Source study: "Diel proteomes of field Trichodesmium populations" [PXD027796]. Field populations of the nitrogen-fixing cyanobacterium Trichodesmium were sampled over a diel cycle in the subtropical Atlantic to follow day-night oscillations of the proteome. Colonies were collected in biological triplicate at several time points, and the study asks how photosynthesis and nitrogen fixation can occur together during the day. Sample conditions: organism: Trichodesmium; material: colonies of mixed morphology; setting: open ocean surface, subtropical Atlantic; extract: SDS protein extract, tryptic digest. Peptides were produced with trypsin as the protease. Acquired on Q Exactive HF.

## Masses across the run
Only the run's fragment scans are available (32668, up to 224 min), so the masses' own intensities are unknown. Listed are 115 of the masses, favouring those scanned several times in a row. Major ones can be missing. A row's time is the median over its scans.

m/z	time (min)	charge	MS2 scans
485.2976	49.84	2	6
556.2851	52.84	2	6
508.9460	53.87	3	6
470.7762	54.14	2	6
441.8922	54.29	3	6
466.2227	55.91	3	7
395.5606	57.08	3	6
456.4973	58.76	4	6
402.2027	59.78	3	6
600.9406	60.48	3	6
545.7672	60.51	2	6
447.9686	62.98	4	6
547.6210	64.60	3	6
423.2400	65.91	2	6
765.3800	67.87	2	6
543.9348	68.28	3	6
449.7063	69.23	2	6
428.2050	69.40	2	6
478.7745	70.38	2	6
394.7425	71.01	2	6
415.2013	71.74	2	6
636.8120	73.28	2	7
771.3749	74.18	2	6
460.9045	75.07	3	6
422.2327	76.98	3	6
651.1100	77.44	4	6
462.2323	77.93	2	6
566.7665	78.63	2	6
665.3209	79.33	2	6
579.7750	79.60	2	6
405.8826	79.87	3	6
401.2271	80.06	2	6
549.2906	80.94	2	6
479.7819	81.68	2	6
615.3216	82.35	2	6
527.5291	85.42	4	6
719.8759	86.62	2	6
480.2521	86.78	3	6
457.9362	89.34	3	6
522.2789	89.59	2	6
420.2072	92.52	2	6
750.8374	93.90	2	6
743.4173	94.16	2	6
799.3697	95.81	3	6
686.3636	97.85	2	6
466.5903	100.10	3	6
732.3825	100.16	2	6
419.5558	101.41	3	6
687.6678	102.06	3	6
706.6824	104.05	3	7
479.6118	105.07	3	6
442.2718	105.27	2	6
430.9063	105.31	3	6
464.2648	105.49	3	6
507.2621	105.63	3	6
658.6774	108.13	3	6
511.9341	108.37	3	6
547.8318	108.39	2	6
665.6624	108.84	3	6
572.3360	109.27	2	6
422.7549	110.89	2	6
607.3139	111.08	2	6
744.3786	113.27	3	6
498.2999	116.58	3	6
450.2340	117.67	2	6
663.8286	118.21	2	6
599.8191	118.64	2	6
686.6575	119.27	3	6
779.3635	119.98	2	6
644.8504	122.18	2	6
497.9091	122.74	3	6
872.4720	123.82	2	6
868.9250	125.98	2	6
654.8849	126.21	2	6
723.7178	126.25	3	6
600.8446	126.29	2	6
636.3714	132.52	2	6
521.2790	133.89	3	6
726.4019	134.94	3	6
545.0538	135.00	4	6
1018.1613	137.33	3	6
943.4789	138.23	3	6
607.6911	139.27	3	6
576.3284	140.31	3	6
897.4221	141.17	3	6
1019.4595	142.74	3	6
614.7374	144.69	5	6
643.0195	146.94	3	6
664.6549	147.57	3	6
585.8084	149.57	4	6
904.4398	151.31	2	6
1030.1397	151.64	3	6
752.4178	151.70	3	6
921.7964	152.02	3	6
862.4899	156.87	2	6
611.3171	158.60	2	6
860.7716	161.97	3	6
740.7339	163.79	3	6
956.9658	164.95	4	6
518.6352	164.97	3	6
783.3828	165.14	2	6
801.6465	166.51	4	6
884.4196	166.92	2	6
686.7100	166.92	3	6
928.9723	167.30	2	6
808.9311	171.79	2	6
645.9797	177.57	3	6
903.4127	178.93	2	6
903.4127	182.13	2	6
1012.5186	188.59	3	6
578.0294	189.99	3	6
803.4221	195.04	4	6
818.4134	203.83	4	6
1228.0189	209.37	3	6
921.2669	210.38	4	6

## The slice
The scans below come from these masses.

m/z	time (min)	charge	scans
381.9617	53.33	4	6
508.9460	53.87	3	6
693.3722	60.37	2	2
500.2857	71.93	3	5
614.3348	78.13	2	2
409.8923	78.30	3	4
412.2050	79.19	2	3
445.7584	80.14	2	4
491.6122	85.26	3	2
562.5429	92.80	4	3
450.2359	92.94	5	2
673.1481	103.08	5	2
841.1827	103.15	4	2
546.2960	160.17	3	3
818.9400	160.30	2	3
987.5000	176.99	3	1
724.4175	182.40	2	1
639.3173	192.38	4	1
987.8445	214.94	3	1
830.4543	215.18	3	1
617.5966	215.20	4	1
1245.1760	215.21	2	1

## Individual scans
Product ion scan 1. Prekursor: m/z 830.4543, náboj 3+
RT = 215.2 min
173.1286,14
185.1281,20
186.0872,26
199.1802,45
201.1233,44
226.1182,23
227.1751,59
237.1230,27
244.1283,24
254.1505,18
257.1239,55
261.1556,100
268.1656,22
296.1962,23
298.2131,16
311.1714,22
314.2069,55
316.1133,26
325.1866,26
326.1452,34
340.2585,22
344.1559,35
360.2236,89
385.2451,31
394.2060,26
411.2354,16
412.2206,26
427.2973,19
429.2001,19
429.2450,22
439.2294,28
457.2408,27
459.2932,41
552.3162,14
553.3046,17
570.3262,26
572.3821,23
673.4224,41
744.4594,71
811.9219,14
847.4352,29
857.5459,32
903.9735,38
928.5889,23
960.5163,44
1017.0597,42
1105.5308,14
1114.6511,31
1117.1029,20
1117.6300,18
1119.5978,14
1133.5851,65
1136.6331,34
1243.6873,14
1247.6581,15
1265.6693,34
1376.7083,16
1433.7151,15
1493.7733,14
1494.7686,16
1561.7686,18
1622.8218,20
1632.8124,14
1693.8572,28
Annotation: 261.1556 = y2, 360.2236 = y3, 459.2932 = y4, 572.3821 = y5, 673.4224 = y6, 744.4594 = y7, 857.5459 = y8, 928.5889 = y9, 1114.6511 = y11, 1265.6693 = y12, 1493.7733 = y14, 1622.8218 = y15, 811.9219 = y15++, 1693.8572 = y16, 847.4352 = y16++, 903.9735 = y17++, 960.5163 = y18++, 1017.0597 = y19++, 1117.1029 = y21++, 257.1239 = b3, 344.1559 = b4, 457.2408 = b5, 570.3262 = b6, 1561.7686 = b15, 1632.8124 = b16, 244.1283 = y2-NH3, 1247.6581 = y12-H2O, 326.1452 = b4-H2O, 439.2294 = b5-H2O, 552.3162 = b6-H2O, 553.3046 = b6-NH3, 429.2450 = a5, 173.1286 = int. SL-CO, 185.1281 = int. IA, 186.0872 = int. GQ, 199.1802 = int. LL-CO, 201.1233 = int. SL, 227.1751 = int. LL, 296.1962 = int. SLL-H2O, 298.2131 = int. IIA, 314.2069 = int. SLL, 316.1133 = int. AED, 340.2585 = int. LLI, 385.2451 = int. ATLV, 429.2001 = int. IAED, 1494.7686 = y14 isotope
Matches:
#1 AGQSLLIIAEDIEGEALATLVVNK plus a sodium ion in place of a proton (+21.982 Da), site not determined	90%

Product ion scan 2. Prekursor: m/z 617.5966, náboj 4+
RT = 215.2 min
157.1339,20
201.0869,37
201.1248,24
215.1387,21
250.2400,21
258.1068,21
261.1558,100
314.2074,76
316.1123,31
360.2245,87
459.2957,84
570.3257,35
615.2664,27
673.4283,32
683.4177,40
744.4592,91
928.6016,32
Against scan 1, this peptide measures about 21.98 Da lighter. Shared peaks include scan 1's b6, y2, y3, y4, y6 and y7.
Annotation: 261.1558 = y2, 360.2245 = y3, 459.2957 = y4, 673.4283 = y6, 744.4592 = y7, 570.3257 = b6, 683.4177 = b7, 201.0869 = int. AE, 201.1248 = int. SL, 215.1387 = int. TL, 258.1068 = int. GEA, 314.2074 = int. SLL, 316.1123 = int. AED
Matches:
#1 AGQSLLIIAEDIEGEALATLVVNK	90%

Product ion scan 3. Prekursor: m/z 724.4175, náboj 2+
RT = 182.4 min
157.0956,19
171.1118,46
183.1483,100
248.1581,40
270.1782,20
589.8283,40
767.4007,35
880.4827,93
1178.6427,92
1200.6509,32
Annotation: 248.1581 = y2, 767.4007 = y6, 880.4827 = y7, 1178.6427 = y10, 589.8283 = y10++, 171.1118 = b2, 270.1782 = b3, 1200.6509 = b11, 157.0956 = int. VG
Matches:
#1 GLVGQIISRFETK	90%

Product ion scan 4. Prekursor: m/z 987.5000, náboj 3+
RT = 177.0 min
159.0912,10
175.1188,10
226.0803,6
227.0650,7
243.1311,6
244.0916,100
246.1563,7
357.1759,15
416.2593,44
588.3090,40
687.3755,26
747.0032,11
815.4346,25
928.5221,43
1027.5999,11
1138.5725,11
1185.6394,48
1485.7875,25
Annotation: 175.1188 = y1, 246.1563 = y2, 416.2593 = y4, 588.3090 = y6, 687.3755 = y7, 815.4346 = y8, 928.5221 = y9, 1027.5999 = y10, 1185.6394 = y12, 1485.7875 = y15, 244.0916 = b2, 357.1759 = b3, 226.0803 = b2-H2O, 227.0650 = b2-NH3, 243.1311 = int. IE
Matches:
#1 DQIEQYEQDVKVSNVGTVLQVGDGIAR	90%

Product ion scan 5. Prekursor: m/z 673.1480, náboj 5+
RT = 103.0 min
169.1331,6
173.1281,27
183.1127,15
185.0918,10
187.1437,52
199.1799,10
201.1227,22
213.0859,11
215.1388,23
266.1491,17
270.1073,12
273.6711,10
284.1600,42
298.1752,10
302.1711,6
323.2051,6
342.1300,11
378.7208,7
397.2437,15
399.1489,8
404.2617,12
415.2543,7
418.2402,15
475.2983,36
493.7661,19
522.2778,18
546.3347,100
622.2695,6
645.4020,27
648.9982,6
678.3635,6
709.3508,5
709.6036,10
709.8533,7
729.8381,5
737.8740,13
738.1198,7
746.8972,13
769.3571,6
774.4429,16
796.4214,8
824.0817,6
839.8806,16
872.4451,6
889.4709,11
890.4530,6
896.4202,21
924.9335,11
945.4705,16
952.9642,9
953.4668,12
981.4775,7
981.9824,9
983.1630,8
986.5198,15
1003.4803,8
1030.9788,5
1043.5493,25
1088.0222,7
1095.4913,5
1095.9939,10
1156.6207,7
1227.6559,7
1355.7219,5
Annotation: 404.2617 = y3, 475.2983 = y4, 546.3347 = y5, 273.6711 = y5++, 645.4020 = y6, 323.2051 = y6++, 774.4429 = y7, 889.4709 = y8, 986.5198 = y9, 493.7661 = y9++, 1043.5493 = y10, 522.2778 = y10++, 1156.6207 = y11, 1227.6559 = y12, 1355.7219 = y14, 678.3635 = y14++, 746.8972 = y15++, 796.4214 = y16++, 648.9982 = y19+++, 824.0817 = y24+++, 945.4705 = y28+++, 983.1630 = y29+++, 201.1227 = b2, 302.1711 = b3, 415.2543 = b4, 378.7208 = y7-H2O++, 872.4451 = y8-NH3, 183.1127 = b2-H2O, 284.1600 = b3-H2O, 397.2437 = b4-H2O, 173.1281 = a2, 185.0918 = int. SP, 187.1437 = int. TI-CO, 213.0859 = int. PD, 215.1388 = int. TI, 270.1073 = int. GPD, 342.1300 = int. PDE, 399.1489 = int. GPDE
Matches:
#1 VTTIIGYGSPNKADTHDVHGAALGPDEVAATRK	50%
#2 VTTLIGYGSPNKADTHDVHGAALGPDEVAATRK	50%

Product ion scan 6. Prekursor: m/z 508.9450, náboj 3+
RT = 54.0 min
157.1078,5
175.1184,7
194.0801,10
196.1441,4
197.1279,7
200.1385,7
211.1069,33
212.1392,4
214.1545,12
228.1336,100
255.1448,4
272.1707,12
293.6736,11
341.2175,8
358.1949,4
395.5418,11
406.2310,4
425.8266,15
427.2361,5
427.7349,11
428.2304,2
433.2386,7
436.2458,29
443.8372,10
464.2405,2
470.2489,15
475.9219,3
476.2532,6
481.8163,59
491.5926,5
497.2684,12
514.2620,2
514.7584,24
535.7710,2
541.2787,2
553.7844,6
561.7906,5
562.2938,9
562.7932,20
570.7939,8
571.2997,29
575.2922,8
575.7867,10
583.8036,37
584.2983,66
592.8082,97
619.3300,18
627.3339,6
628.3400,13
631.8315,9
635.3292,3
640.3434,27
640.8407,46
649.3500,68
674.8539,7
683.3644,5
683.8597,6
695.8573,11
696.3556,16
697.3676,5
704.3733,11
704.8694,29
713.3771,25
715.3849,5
Annotation: 175.1184 = y1, 272.1707 = y2, 293.6736 = y5++, 715.3849 = y6, 358.1949 = y6++, 436.2458 = y7++, 592.8082 = y10++, 395.5418 = y10+++, 649.3500 = y11++, 433.2386 = y11+++, 713.3771 = y12++, 475.9219 = y12+++, 228.1336 = b2, 341.2175 = b3, 470.2489 = b8++, 627.3339 = b11++, 157.1078 = y1-H2O, 255.1448 = y2-NH3, 697.3676 = y6-H2O, 427.2361 = y7-H2O++, 427.7349 = y7-NH3++, 535.7710 = y9-NH3++, 583.8036 = y10-H2O++, 584.2983 = y10-NH3++, 640.3434 = y11-H2O++, 640.8407 = y11-NH3++, 704.3733 = y12-H2O++, 704.8694 = y12-NH3++, 211.1069 = b2-NH3, 200.1385 = a2
Matches:
#1 VQLPTDRETGRPR	99%

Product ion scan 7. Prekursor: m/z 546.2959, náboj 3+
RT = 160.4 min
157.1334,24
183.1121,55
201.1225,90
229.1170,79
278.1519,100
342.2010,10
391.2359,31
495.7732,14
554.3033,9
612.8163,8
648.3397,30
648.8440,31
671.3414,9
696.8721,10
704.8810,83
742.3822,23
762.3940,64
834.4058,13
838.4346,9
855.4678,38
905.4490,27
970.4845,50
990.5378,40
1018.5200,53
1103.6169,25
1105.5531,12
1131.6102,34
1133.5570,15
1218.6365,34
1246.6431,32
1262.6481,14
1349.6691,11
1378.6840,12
Annotation: 278.1519 = y2, 391.2359 = y3, 554.3033 = y4, 612.8163 = y10++, 648.3397 = y11++, 704.8810 = y12++, 762.3940 = y13++, 229.1170 = b2, 342.2010 = b3, 1246.6431 = b11, 201.1225 = a2, 1218.6365 = a11, 648.8440 = y11++ isotope
Matches:
#1 LDLAGRELTNYLMK	80%

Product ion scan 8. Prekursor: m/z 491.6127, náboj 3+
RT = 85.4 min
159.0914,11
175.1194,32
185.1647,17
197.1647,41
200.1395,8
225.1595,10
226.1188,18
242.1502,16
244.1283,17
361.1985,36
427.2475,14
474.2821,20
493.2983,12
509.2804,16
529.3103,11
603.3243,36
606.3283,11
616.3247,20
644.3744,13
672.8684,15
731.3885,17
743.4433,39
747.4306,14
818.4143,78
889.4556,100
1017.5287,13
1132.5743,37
Annotation: none made
Matches: no peptide assigned

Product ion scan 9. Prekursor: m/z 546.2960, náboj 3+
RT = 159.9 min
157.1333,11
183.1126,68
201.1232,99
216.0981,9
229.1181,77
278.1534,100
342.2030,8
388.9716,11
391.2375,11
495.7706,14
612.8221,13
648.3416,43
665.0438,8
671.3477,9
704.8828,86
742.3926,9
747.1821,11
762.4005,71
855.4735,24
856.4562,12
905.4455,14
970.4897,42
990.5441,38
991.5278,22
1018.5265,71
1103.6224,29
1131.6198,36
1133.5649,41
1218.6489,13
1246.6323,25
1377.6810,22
Annotation: 278.1534 = y2, 391.2375 = y3, 612.8221 = y10++, 648.3416 = y11++, 704.8828 = y12++, 762.4005 = y13++, 229.1181 = b2, 342.2030 = b3, 1246.6323 = b11, 201.1232 = a2, 1218.6489 = a11, 216.0981 = int. TN
Matches:
#1 LDLAGRELTNYLMK	80%

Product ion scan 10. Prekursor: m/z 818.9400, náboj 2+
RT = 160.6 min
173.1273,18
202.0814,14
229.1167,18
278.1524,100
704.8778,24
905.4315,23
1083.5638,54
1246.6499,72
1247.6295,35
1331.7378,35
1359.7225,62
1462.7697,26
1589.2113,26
Annotation: 278.1524 = y2, 704.8778 = y12++, 229.1167 = b2, 1083.5638 = b10, 1246.6499 = b11, 1359.7225 = b12
Matches:
#1 LDLAGRELTNYLMK	70%

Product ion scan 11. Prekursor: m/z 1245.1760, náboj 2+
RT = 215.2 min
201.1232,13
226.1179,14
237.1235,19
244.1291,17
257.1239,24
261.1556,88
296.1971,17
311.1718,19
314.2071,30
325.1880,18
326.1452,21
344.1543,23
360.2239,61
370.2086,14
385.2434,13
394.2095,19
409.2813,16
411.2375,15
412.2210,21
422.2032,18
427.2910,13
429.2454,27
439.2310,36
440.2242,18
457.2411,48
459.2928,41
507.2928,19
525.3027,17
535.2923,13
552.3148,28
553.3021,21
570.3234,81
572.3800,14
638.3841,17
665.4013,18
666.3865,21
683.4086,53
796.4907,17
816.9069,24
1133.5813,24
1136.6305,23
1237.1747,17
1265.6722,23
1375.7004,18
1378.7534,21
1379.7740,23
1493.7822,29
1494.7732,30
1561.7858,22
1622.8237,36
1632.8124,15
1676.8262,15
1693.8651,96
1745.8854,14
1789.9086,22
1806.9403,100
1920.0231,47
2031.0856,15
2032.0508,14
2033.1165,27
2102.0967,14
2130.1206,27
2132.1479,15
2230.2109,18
Annotation: none made
Matches: unassigned

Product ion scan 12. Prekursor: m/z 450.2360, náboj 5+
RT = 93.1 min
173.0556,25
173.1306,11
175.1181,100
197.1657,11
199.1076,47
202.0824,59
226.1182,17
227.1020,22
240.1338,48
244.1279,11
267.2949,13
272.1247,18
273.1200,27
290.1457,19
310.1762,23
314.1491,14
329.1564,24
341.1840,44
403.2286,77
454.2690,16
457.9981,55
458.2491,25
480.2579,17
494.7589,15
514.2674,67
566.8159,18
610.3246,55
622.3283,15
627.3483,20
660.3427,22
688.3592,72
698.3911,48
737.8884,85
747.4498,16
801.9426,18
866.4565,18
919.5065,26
Annotation: 175.1181 = y1, 290.1457 = y2, 403.2286 = y3, 919.5065 = y8, 566.8159 = y10++, 688.3592 = y12++, 737.8884 = y13++, 801.9426 = y14++, 866.4565 = y15++, 610.3246 = y16+++, 173.0556 = b2, 272.1247 = b3, 273.1200 = y2-NH3, 622.3283 = y11-H2O++, 244.1279 = a3, 199.1076 = int. PE-CO, 227.1020 = int. PE, 454.2690 = int. PEKV
Matches:
#1 DGVFPEKVNEGRPYAGKIDR	99%

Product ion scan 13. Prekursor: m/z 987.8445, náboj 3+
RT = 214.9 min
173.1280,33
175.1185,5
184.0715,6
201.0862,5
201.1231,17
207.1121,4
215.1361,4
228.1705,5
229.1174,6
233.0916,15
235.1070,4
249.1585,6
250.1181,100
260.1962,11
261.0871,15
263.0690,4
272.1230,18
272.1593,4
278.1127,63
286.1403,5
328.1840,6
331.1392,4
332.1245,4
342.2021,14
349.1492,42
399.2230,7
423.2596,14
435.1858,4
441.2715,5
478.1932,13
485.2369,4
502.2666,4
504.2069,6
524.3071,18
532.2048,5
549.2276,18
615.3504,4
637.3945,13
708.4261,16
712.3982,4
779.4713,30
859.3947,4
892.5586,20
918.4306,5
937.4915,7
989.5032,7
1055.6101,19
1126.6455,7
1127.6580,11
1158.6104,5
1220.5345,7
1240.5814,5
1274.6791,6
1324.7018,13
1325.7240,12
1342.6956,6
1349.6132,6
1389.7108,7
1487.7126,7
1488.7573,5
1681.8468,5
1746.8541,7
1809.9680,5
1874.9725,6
Annotation: 260.1962 = y2, 423.2596 = y3, 524.3071 = y4, 637.3945 = y5, 708.4261 = y6, 779.4713 = y7, 892.5586 = y8, 1055.6101 = y9, 1126.6455 = y10, 937.4915 = y16++, 1342.6956 = y24++, 278.1127 = b2, 349.1492 = b3, 478.1932 = b4, 549.2276 = b5, 989.5032 = b9, 918.4306 = b16++, 1809.9680 = y16-CH4SO, 261.0871 = b2-NH3, 331.1392 = b3-H2O, 332.1245 = b3-NH3, 532.2048 = b5-NH3, 250.1181 = a2, 201.0862 = int. AE, 201.1231 = int. DL-CO, 207.1121 = int. YA-CO, 228.1705 = int. VK, 229.1174 = int. DL, 235.1070 = int. YA, 263.0690 = int. DM(ox), 272.1230 = int. AEA, 286.1403 = int. AVD, 328.1840 = int. VDL, 342.2021 = int. DLI, 399.2230 = int. AVDL, 435.1858 = int. YAEA, 441.2715 = int. VDLI
Matches:
#1 NYAEAVDLIVKEEVDM(ox)AYLAALTYIK	99%

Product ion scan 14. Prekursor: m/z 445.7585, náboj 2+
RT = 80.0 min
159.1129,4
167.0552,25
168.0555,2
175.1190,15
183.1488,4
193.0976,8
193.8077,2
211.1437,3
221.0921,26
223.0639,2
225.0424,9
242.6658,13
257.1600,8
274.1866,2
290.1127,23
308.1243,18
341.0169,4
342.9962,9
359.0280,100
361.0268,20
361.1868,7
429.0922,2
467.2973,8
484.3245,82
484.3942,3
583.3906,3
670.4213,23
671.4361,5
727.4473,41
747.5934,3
Annotation: 175.1190 = y1, 274.1866 = y2, 484.3245 = y4, 242.6658 = y4++, 583.3906 = y5, 670.4213 = y6, 727.4473 = y7, 221.0921 = b2, 308.1243 = b3, 257.1600 = y2-NH3, 467.2973 = y4-NH3, 290.1127 = b3-H2O, 193.0976 = a2, 183.1488 = int. PI-CO, 211.1437 = int. PI
Matches:
#1 YGSVPIVR	99%

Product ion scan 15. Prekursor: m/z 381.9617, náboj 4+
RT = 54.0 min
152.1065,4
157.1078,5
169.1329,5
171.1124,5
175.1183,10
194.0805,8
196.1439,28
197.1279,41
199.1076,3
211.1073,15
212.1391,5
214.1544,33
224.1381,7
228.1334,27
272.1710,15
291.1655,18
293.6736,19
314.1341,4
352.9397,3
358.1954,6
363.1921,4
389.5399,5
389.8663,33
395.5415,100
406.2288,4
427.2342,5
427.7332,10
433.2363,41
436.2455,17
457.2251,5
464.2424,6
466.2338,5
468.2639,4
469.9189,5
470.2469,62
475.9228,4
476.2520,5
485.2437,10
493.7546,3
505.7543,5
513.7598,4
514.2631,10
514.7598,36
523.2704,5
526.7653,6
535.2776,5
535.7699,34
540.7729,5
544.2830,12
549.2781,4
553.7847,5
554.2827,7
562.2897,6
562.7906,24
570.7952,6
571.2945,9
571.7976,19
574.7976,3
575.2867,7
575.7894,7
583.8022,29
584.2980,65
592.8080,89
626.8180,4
Same neutral mass as scan 6, in a different charge state and at about the same time. The peaks in common include scan 6's y2, y5++, y6++, y7++, y10++, y10+++, y11+++ and y12+++.
Annotation: 175.1183 = y1, 272.1710 = y2, 293.6736 = y5++, 358.1954 = y6++, 436.2455 = y7++, 291.1655 = y7+++, 493.7546 = y8++, 544.2830 = y9++, 363.1921 = y9+++, 592.8080 = y10++, 395.5415 = y10+++, 433.2363 = y11+++, 475.9228 = y12+++, 228.1334 = b2, 470.2469 = b8++, 549.2781 = b10++, 157.1078 = y1-H2O, 468.2639 = y4-NH3, 427.7332 = y7-NH3++, 485.2437 = y8-NH3++, 535.2776 = y9-H2O++, 535.7699 = y9-NH3++, 583.8022 = y10-H2O++, 584.2980 = y10-NH3++, 211.1073 = b2-NH3, 540.7729 = b10-NH3++, 171.1124 = int. PT-CO, 199.1076 = int. PT, 314.1341 = int. PTD
Matches:
#1 VQLPTDRETGRPR	99%

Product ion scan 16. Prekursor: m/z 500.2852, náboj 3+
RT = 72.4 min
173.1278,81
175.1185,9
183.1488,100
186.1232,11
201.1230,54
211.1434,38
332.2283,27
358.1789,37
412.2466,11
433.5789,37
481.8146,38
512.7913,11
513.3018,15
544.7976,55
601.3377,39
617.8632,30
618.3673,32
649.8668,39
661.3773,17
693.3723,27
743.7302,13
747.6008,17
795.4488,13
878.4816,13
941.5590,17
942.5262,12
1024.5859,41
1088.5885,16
Annotation: 332.2283 = y3, 941.5590 = y8, 1088.5885 = y9, 544.7976 = y9++, 601.3377 = y10++, 649.8668 = y11++, 433.5789 = y11+++, 693.3723 = y12++, 201.1230 = b2, 1024.5859 = y9-CH4SO, 617.8632 = y11-CH4SO++, 661.3773 = y12-CH4SO++, 173.1278 = a2, 183.1488 = int. PI-CO, 186.1232 = int. GK, 211.1434 = int. PI, 358.1789 = int. PIM(ox), 618.3673 = y11-CH4SO++ isotope
Matches:
#1 ISPIM(ox)IQRPDGKK	40%

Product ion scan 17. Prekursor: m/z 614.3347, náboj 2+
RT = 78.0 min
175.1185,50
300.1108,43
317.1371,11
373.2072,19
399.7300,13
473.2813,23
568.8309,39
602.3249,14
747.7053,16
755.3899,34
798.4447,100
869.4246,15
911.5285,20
Annotation: 175.1185 = y1, 473.2813 = y4, 602.3249 = y5, 798.4447 = y7, 399.7300 = y7++, 911.5285 = y8, 317.1371 = b2, 755.3899 = b6, 869.4246 = b7, 300.1108 = b2-NH3
Matches:
#1 C(cam)RIPVENAIR	70%
#2 C(cam)RIPVENALR	30%

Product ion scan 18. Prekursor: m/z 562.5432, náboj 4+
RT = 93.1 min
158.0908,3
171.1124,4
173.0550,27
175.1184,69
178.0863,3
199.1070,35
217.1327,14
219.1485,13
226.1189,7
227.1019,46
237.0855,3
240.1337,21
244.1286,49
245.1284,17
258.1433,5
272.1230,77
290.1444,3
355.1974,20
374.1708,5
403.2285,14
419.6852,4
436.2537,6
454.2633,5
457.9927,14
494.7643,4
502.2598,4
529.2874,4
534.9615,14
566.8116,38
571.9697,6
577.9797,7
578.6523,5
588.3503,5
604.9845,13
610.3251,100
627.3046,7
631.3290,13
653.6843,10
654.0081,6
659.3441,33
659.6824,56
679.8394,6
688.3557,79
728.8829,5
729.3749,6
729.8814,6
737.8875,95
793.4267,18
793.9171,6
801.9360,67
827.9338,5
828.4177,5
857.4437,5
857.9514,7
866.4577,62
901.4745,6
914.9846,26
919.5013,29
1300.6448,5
Same neutral mass as scan 12, in a different charge state and at about the same time. Recurring here: that scan's y3, y8, y10++, y12++, y13++, y14++, y15++ and y16+++.
Annotation: 175.1184 = y1, 290.1444 = y2, 403.2285 = y3, 588.3503 = y5, 919.5013 = y8, 566.8116 = y10++, 631.3290 = y11++, 688.3557 = y12++, 737.8875 = y13++, 801.9360 = y14++, 534.9615 = y14+++, 866.4577 = y15++, 577.9797 = y15+++, 914.9846 = y16++, 610.3251 = y16+++, 659.3441 = y17+++, 494.7643 = y17++++, 173.0550 = b2, 272.1230 = b3, 158.0908 = y1-NH3, 679.8394 = y12-NH3++, 728.8829 = y13-H2O++, 729.3749 = y13-NH3++, 793.4267 = y14-NH3++, 857.9514 = y15-NH3++, 244.1286 = a3, 199.1070 = int. PE-CO, 217.1327 = int. FP-CO, 227.1019 = int. PE, 240.1337 = int. EK-H2O, 245.1284 = int. FP, 258.1433 = int. EK, 355.1974 = int. PEK, 374.1708 = int. FPE, 454.2633 = int. PEKV, 659.6824 = y17+++ isotope, 729.8814 = y13-NH3++ isotope
Matches:
#1 DGVFPEKVNEGRPYAGKIDR	99%

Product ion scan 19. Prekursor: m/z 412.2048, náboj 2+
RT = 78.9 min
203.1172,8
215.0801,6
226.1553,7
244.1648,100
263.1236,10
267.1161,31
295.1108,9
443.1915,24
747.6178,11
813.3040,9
Annotation: 244.1648 = y2, 295.1108 = b2, 226.1553 = y2-H2O, 267.1161 = a2
Matches:
#1 M(ox)FGIDPK	90%

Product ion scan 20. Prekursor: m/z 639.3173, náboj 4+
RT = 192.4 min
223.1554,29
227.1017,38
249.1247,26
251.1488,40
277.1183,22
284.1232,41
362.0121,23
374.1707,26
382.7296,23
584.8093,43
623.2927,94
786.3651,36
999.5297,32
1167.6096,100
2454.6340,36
Annotation: 1167.6096 = y10, 251.1488 = b2, 623.2927 = b5, 786.3651 = b6, 223.1554 = a2, 227.1017 = int. PE, 249.1247 = int. EF-CO, 277.1183 = int. EF, 284.1232 = int. PDA, 374.1707 = int. PEF
Matches:
#1 HLGWEYPEFEVPPDALSHFRK	60%

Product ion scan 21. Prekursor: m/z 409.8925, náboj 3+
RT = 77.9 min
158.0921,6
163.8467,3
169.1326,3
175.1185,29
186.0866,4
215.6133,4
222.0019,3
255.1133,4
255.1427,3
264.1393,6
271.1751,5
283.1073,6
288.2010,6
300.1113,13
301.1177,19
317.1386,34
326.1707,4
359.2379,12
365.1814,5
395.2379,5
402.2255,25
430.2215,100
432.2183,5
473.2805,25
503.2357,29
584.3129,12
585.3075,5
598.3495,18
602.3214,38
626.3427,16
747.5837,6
Annotation: 175.1185 = y1, 288.2010 = y2, 359.2379 = y3, 473.2805 = y4, 602.3214 = y5, 317.1386 = b2, 430.2215 = b3, 215.6133 = b3++, 264.1393 = b4++, 626.3427 = b5, 158.0921 = y1-NH3, 271.1751 = y2-NH3, 584.3129 = y5-H2O, 300.1113 = b2-NH3, 402.2255 = a3, 598.3495 = a5, 186.0866 = int. NA, 326.1707 = int. PVE
Matches:
#1 C(cam)RIPVENAIR	70%
#2 C(cam)RIPVENALR	30%

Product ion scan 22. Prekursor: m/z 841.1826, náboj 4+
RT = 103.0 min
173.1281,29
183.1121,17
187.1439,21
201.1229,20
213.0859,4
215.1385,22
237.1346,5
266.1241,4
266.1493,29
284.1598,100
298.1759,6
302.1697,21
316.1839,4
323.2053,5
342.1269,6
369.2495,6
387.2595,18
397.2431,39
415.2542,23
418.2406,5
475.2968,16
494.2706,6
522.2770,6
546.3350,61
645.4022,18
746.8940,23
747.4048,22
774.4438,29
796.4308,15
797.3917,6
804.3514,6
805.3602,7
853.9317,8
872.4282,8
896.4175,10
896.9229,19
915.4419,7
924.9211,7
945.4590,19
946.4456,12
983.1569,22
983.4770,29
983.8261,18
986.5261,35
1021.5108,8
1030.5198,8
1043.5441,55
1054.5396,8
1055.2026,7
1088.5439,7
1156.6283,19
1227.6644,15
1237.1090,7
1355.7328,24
Annotation: 475.2968 = y4, 546.3350 = y5, 645.4022 = y6, 323.2053 = y6++, 774.4438 = y7, 986.5261 = y9, 1043.5441 = y10, 522.2770 = y10++, 1156.6283 = y11, 1227.6644 = y12, 1355.7328 = y14, 746.8940 = y15++, 796.4308 = y16++, 945.4590 = y28+++, 983.1569 = y29+++, 1054.5396 = y31+++, 201.1229 = b2, 302.1697 = b3, 415.2542 = b4, 1021.5108 = y20-H2O++, 183.1121 = b2-H2O, 284.1598 = b3-H2O, 397.2431 = b4-H2O, 173.1281 = a2, 387.2595 = a4, 187.1439 = int. TI-CO, 213.0859 = int. PD, 215.1385 = int. TI, 237.1346 = int. VH, 266.1241 = int. HGA, 298.1759 = int. TTI-H2O, 316.1839 = int. TTI, 342.1269 = int. PDE
Matches:
#1 VTTIIGYGSPNKADTHDVHGAALGPDEVAATRK	50%
#2 VTTLIGYGSPNKADTHDVHGAALGPDEVAATRK	50%

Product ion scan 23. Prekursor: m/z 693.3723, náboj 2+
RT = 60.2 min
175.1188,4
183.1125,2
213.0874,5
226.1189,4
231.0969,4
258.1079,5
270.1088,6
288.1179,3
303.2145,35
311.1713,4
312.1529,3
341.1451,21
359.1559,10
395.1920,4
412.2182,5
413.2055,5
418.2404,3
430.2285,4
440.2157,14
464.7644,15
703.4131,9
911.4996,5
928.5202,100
Annotation: 175.1188 = y1, 303.2145 = y2, 418.2404 = y3, 703.4131 = y6, 928.5202 = y8, 464.7644 = y8++, 258.1079 = b3, 359.1559 = b4, 911.4996 = y8-NH3, 341.1451 = b4-H2O, 440.2157 = b5-H2O, 213.0874 = int. ET-H2O, 226.1189 = int. PQ, 231.0969 = int. ET, 270.1088 = int. GET-H2O, 288.1179 = int. GET
Matches:
#1 AGETVPQATLDKR	99%

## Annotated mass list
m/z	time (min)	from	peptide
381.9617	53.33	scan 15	VQLPTDRETGRPR
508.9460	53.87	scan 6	VQLPTDRETGRPR
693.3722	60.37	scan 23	AGETVPQATLDKR
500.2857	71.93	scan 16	ISPIM(ox)IQRPDGKK (only a guess)
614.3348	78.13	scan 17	C(cam)RIPVENAIR (I or L uncertain)
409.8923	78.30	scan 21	C(cam)RIPVENAIR (I or L uncertain)
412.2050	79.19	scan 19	M(ox)FGIDPK
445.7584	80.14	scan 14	YGSVPIVR
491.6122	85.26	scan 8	unknown
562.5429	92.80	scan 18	DGVFPEKVNEGRPYAGKIDR
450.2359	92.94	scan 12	DGVFPEKVNEGRPYAGKIDR
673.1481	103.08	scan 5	VTTIIGYGSPNKADTHDVHGAALGPDEVAATRK (I or L uncertain)
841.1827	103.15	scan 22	VTTIIGYGSPNKADTHDVHGAALGPDEVAATRK (I or L uncertain)
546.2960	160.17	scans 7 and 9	LDLAGRELTNYLMK (uncertain)
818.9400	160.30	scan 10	LDLAGRELTNYLMK (uncertain)
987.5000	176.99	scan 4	DQIEQYEQDVKVSNVGTVLQVGDGIAR
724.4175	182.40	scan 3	GLVGQIISRFETK
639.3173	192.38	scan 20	HLGWEYPEFEVPPDALSHFRK (uncertain)
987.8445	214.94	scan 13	NYAEAVDLIVKEEVDM(ox)AYLAALTYIK
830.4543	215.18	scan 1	AGQSLLIIAEDIEGEALATLVVNK with a sodium ion in place of a proton (+21.982 Da); the site is not settled
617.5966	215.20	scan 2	AGQSLLIIAEDIEGEALATLVVNK
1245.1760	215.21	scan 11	unknown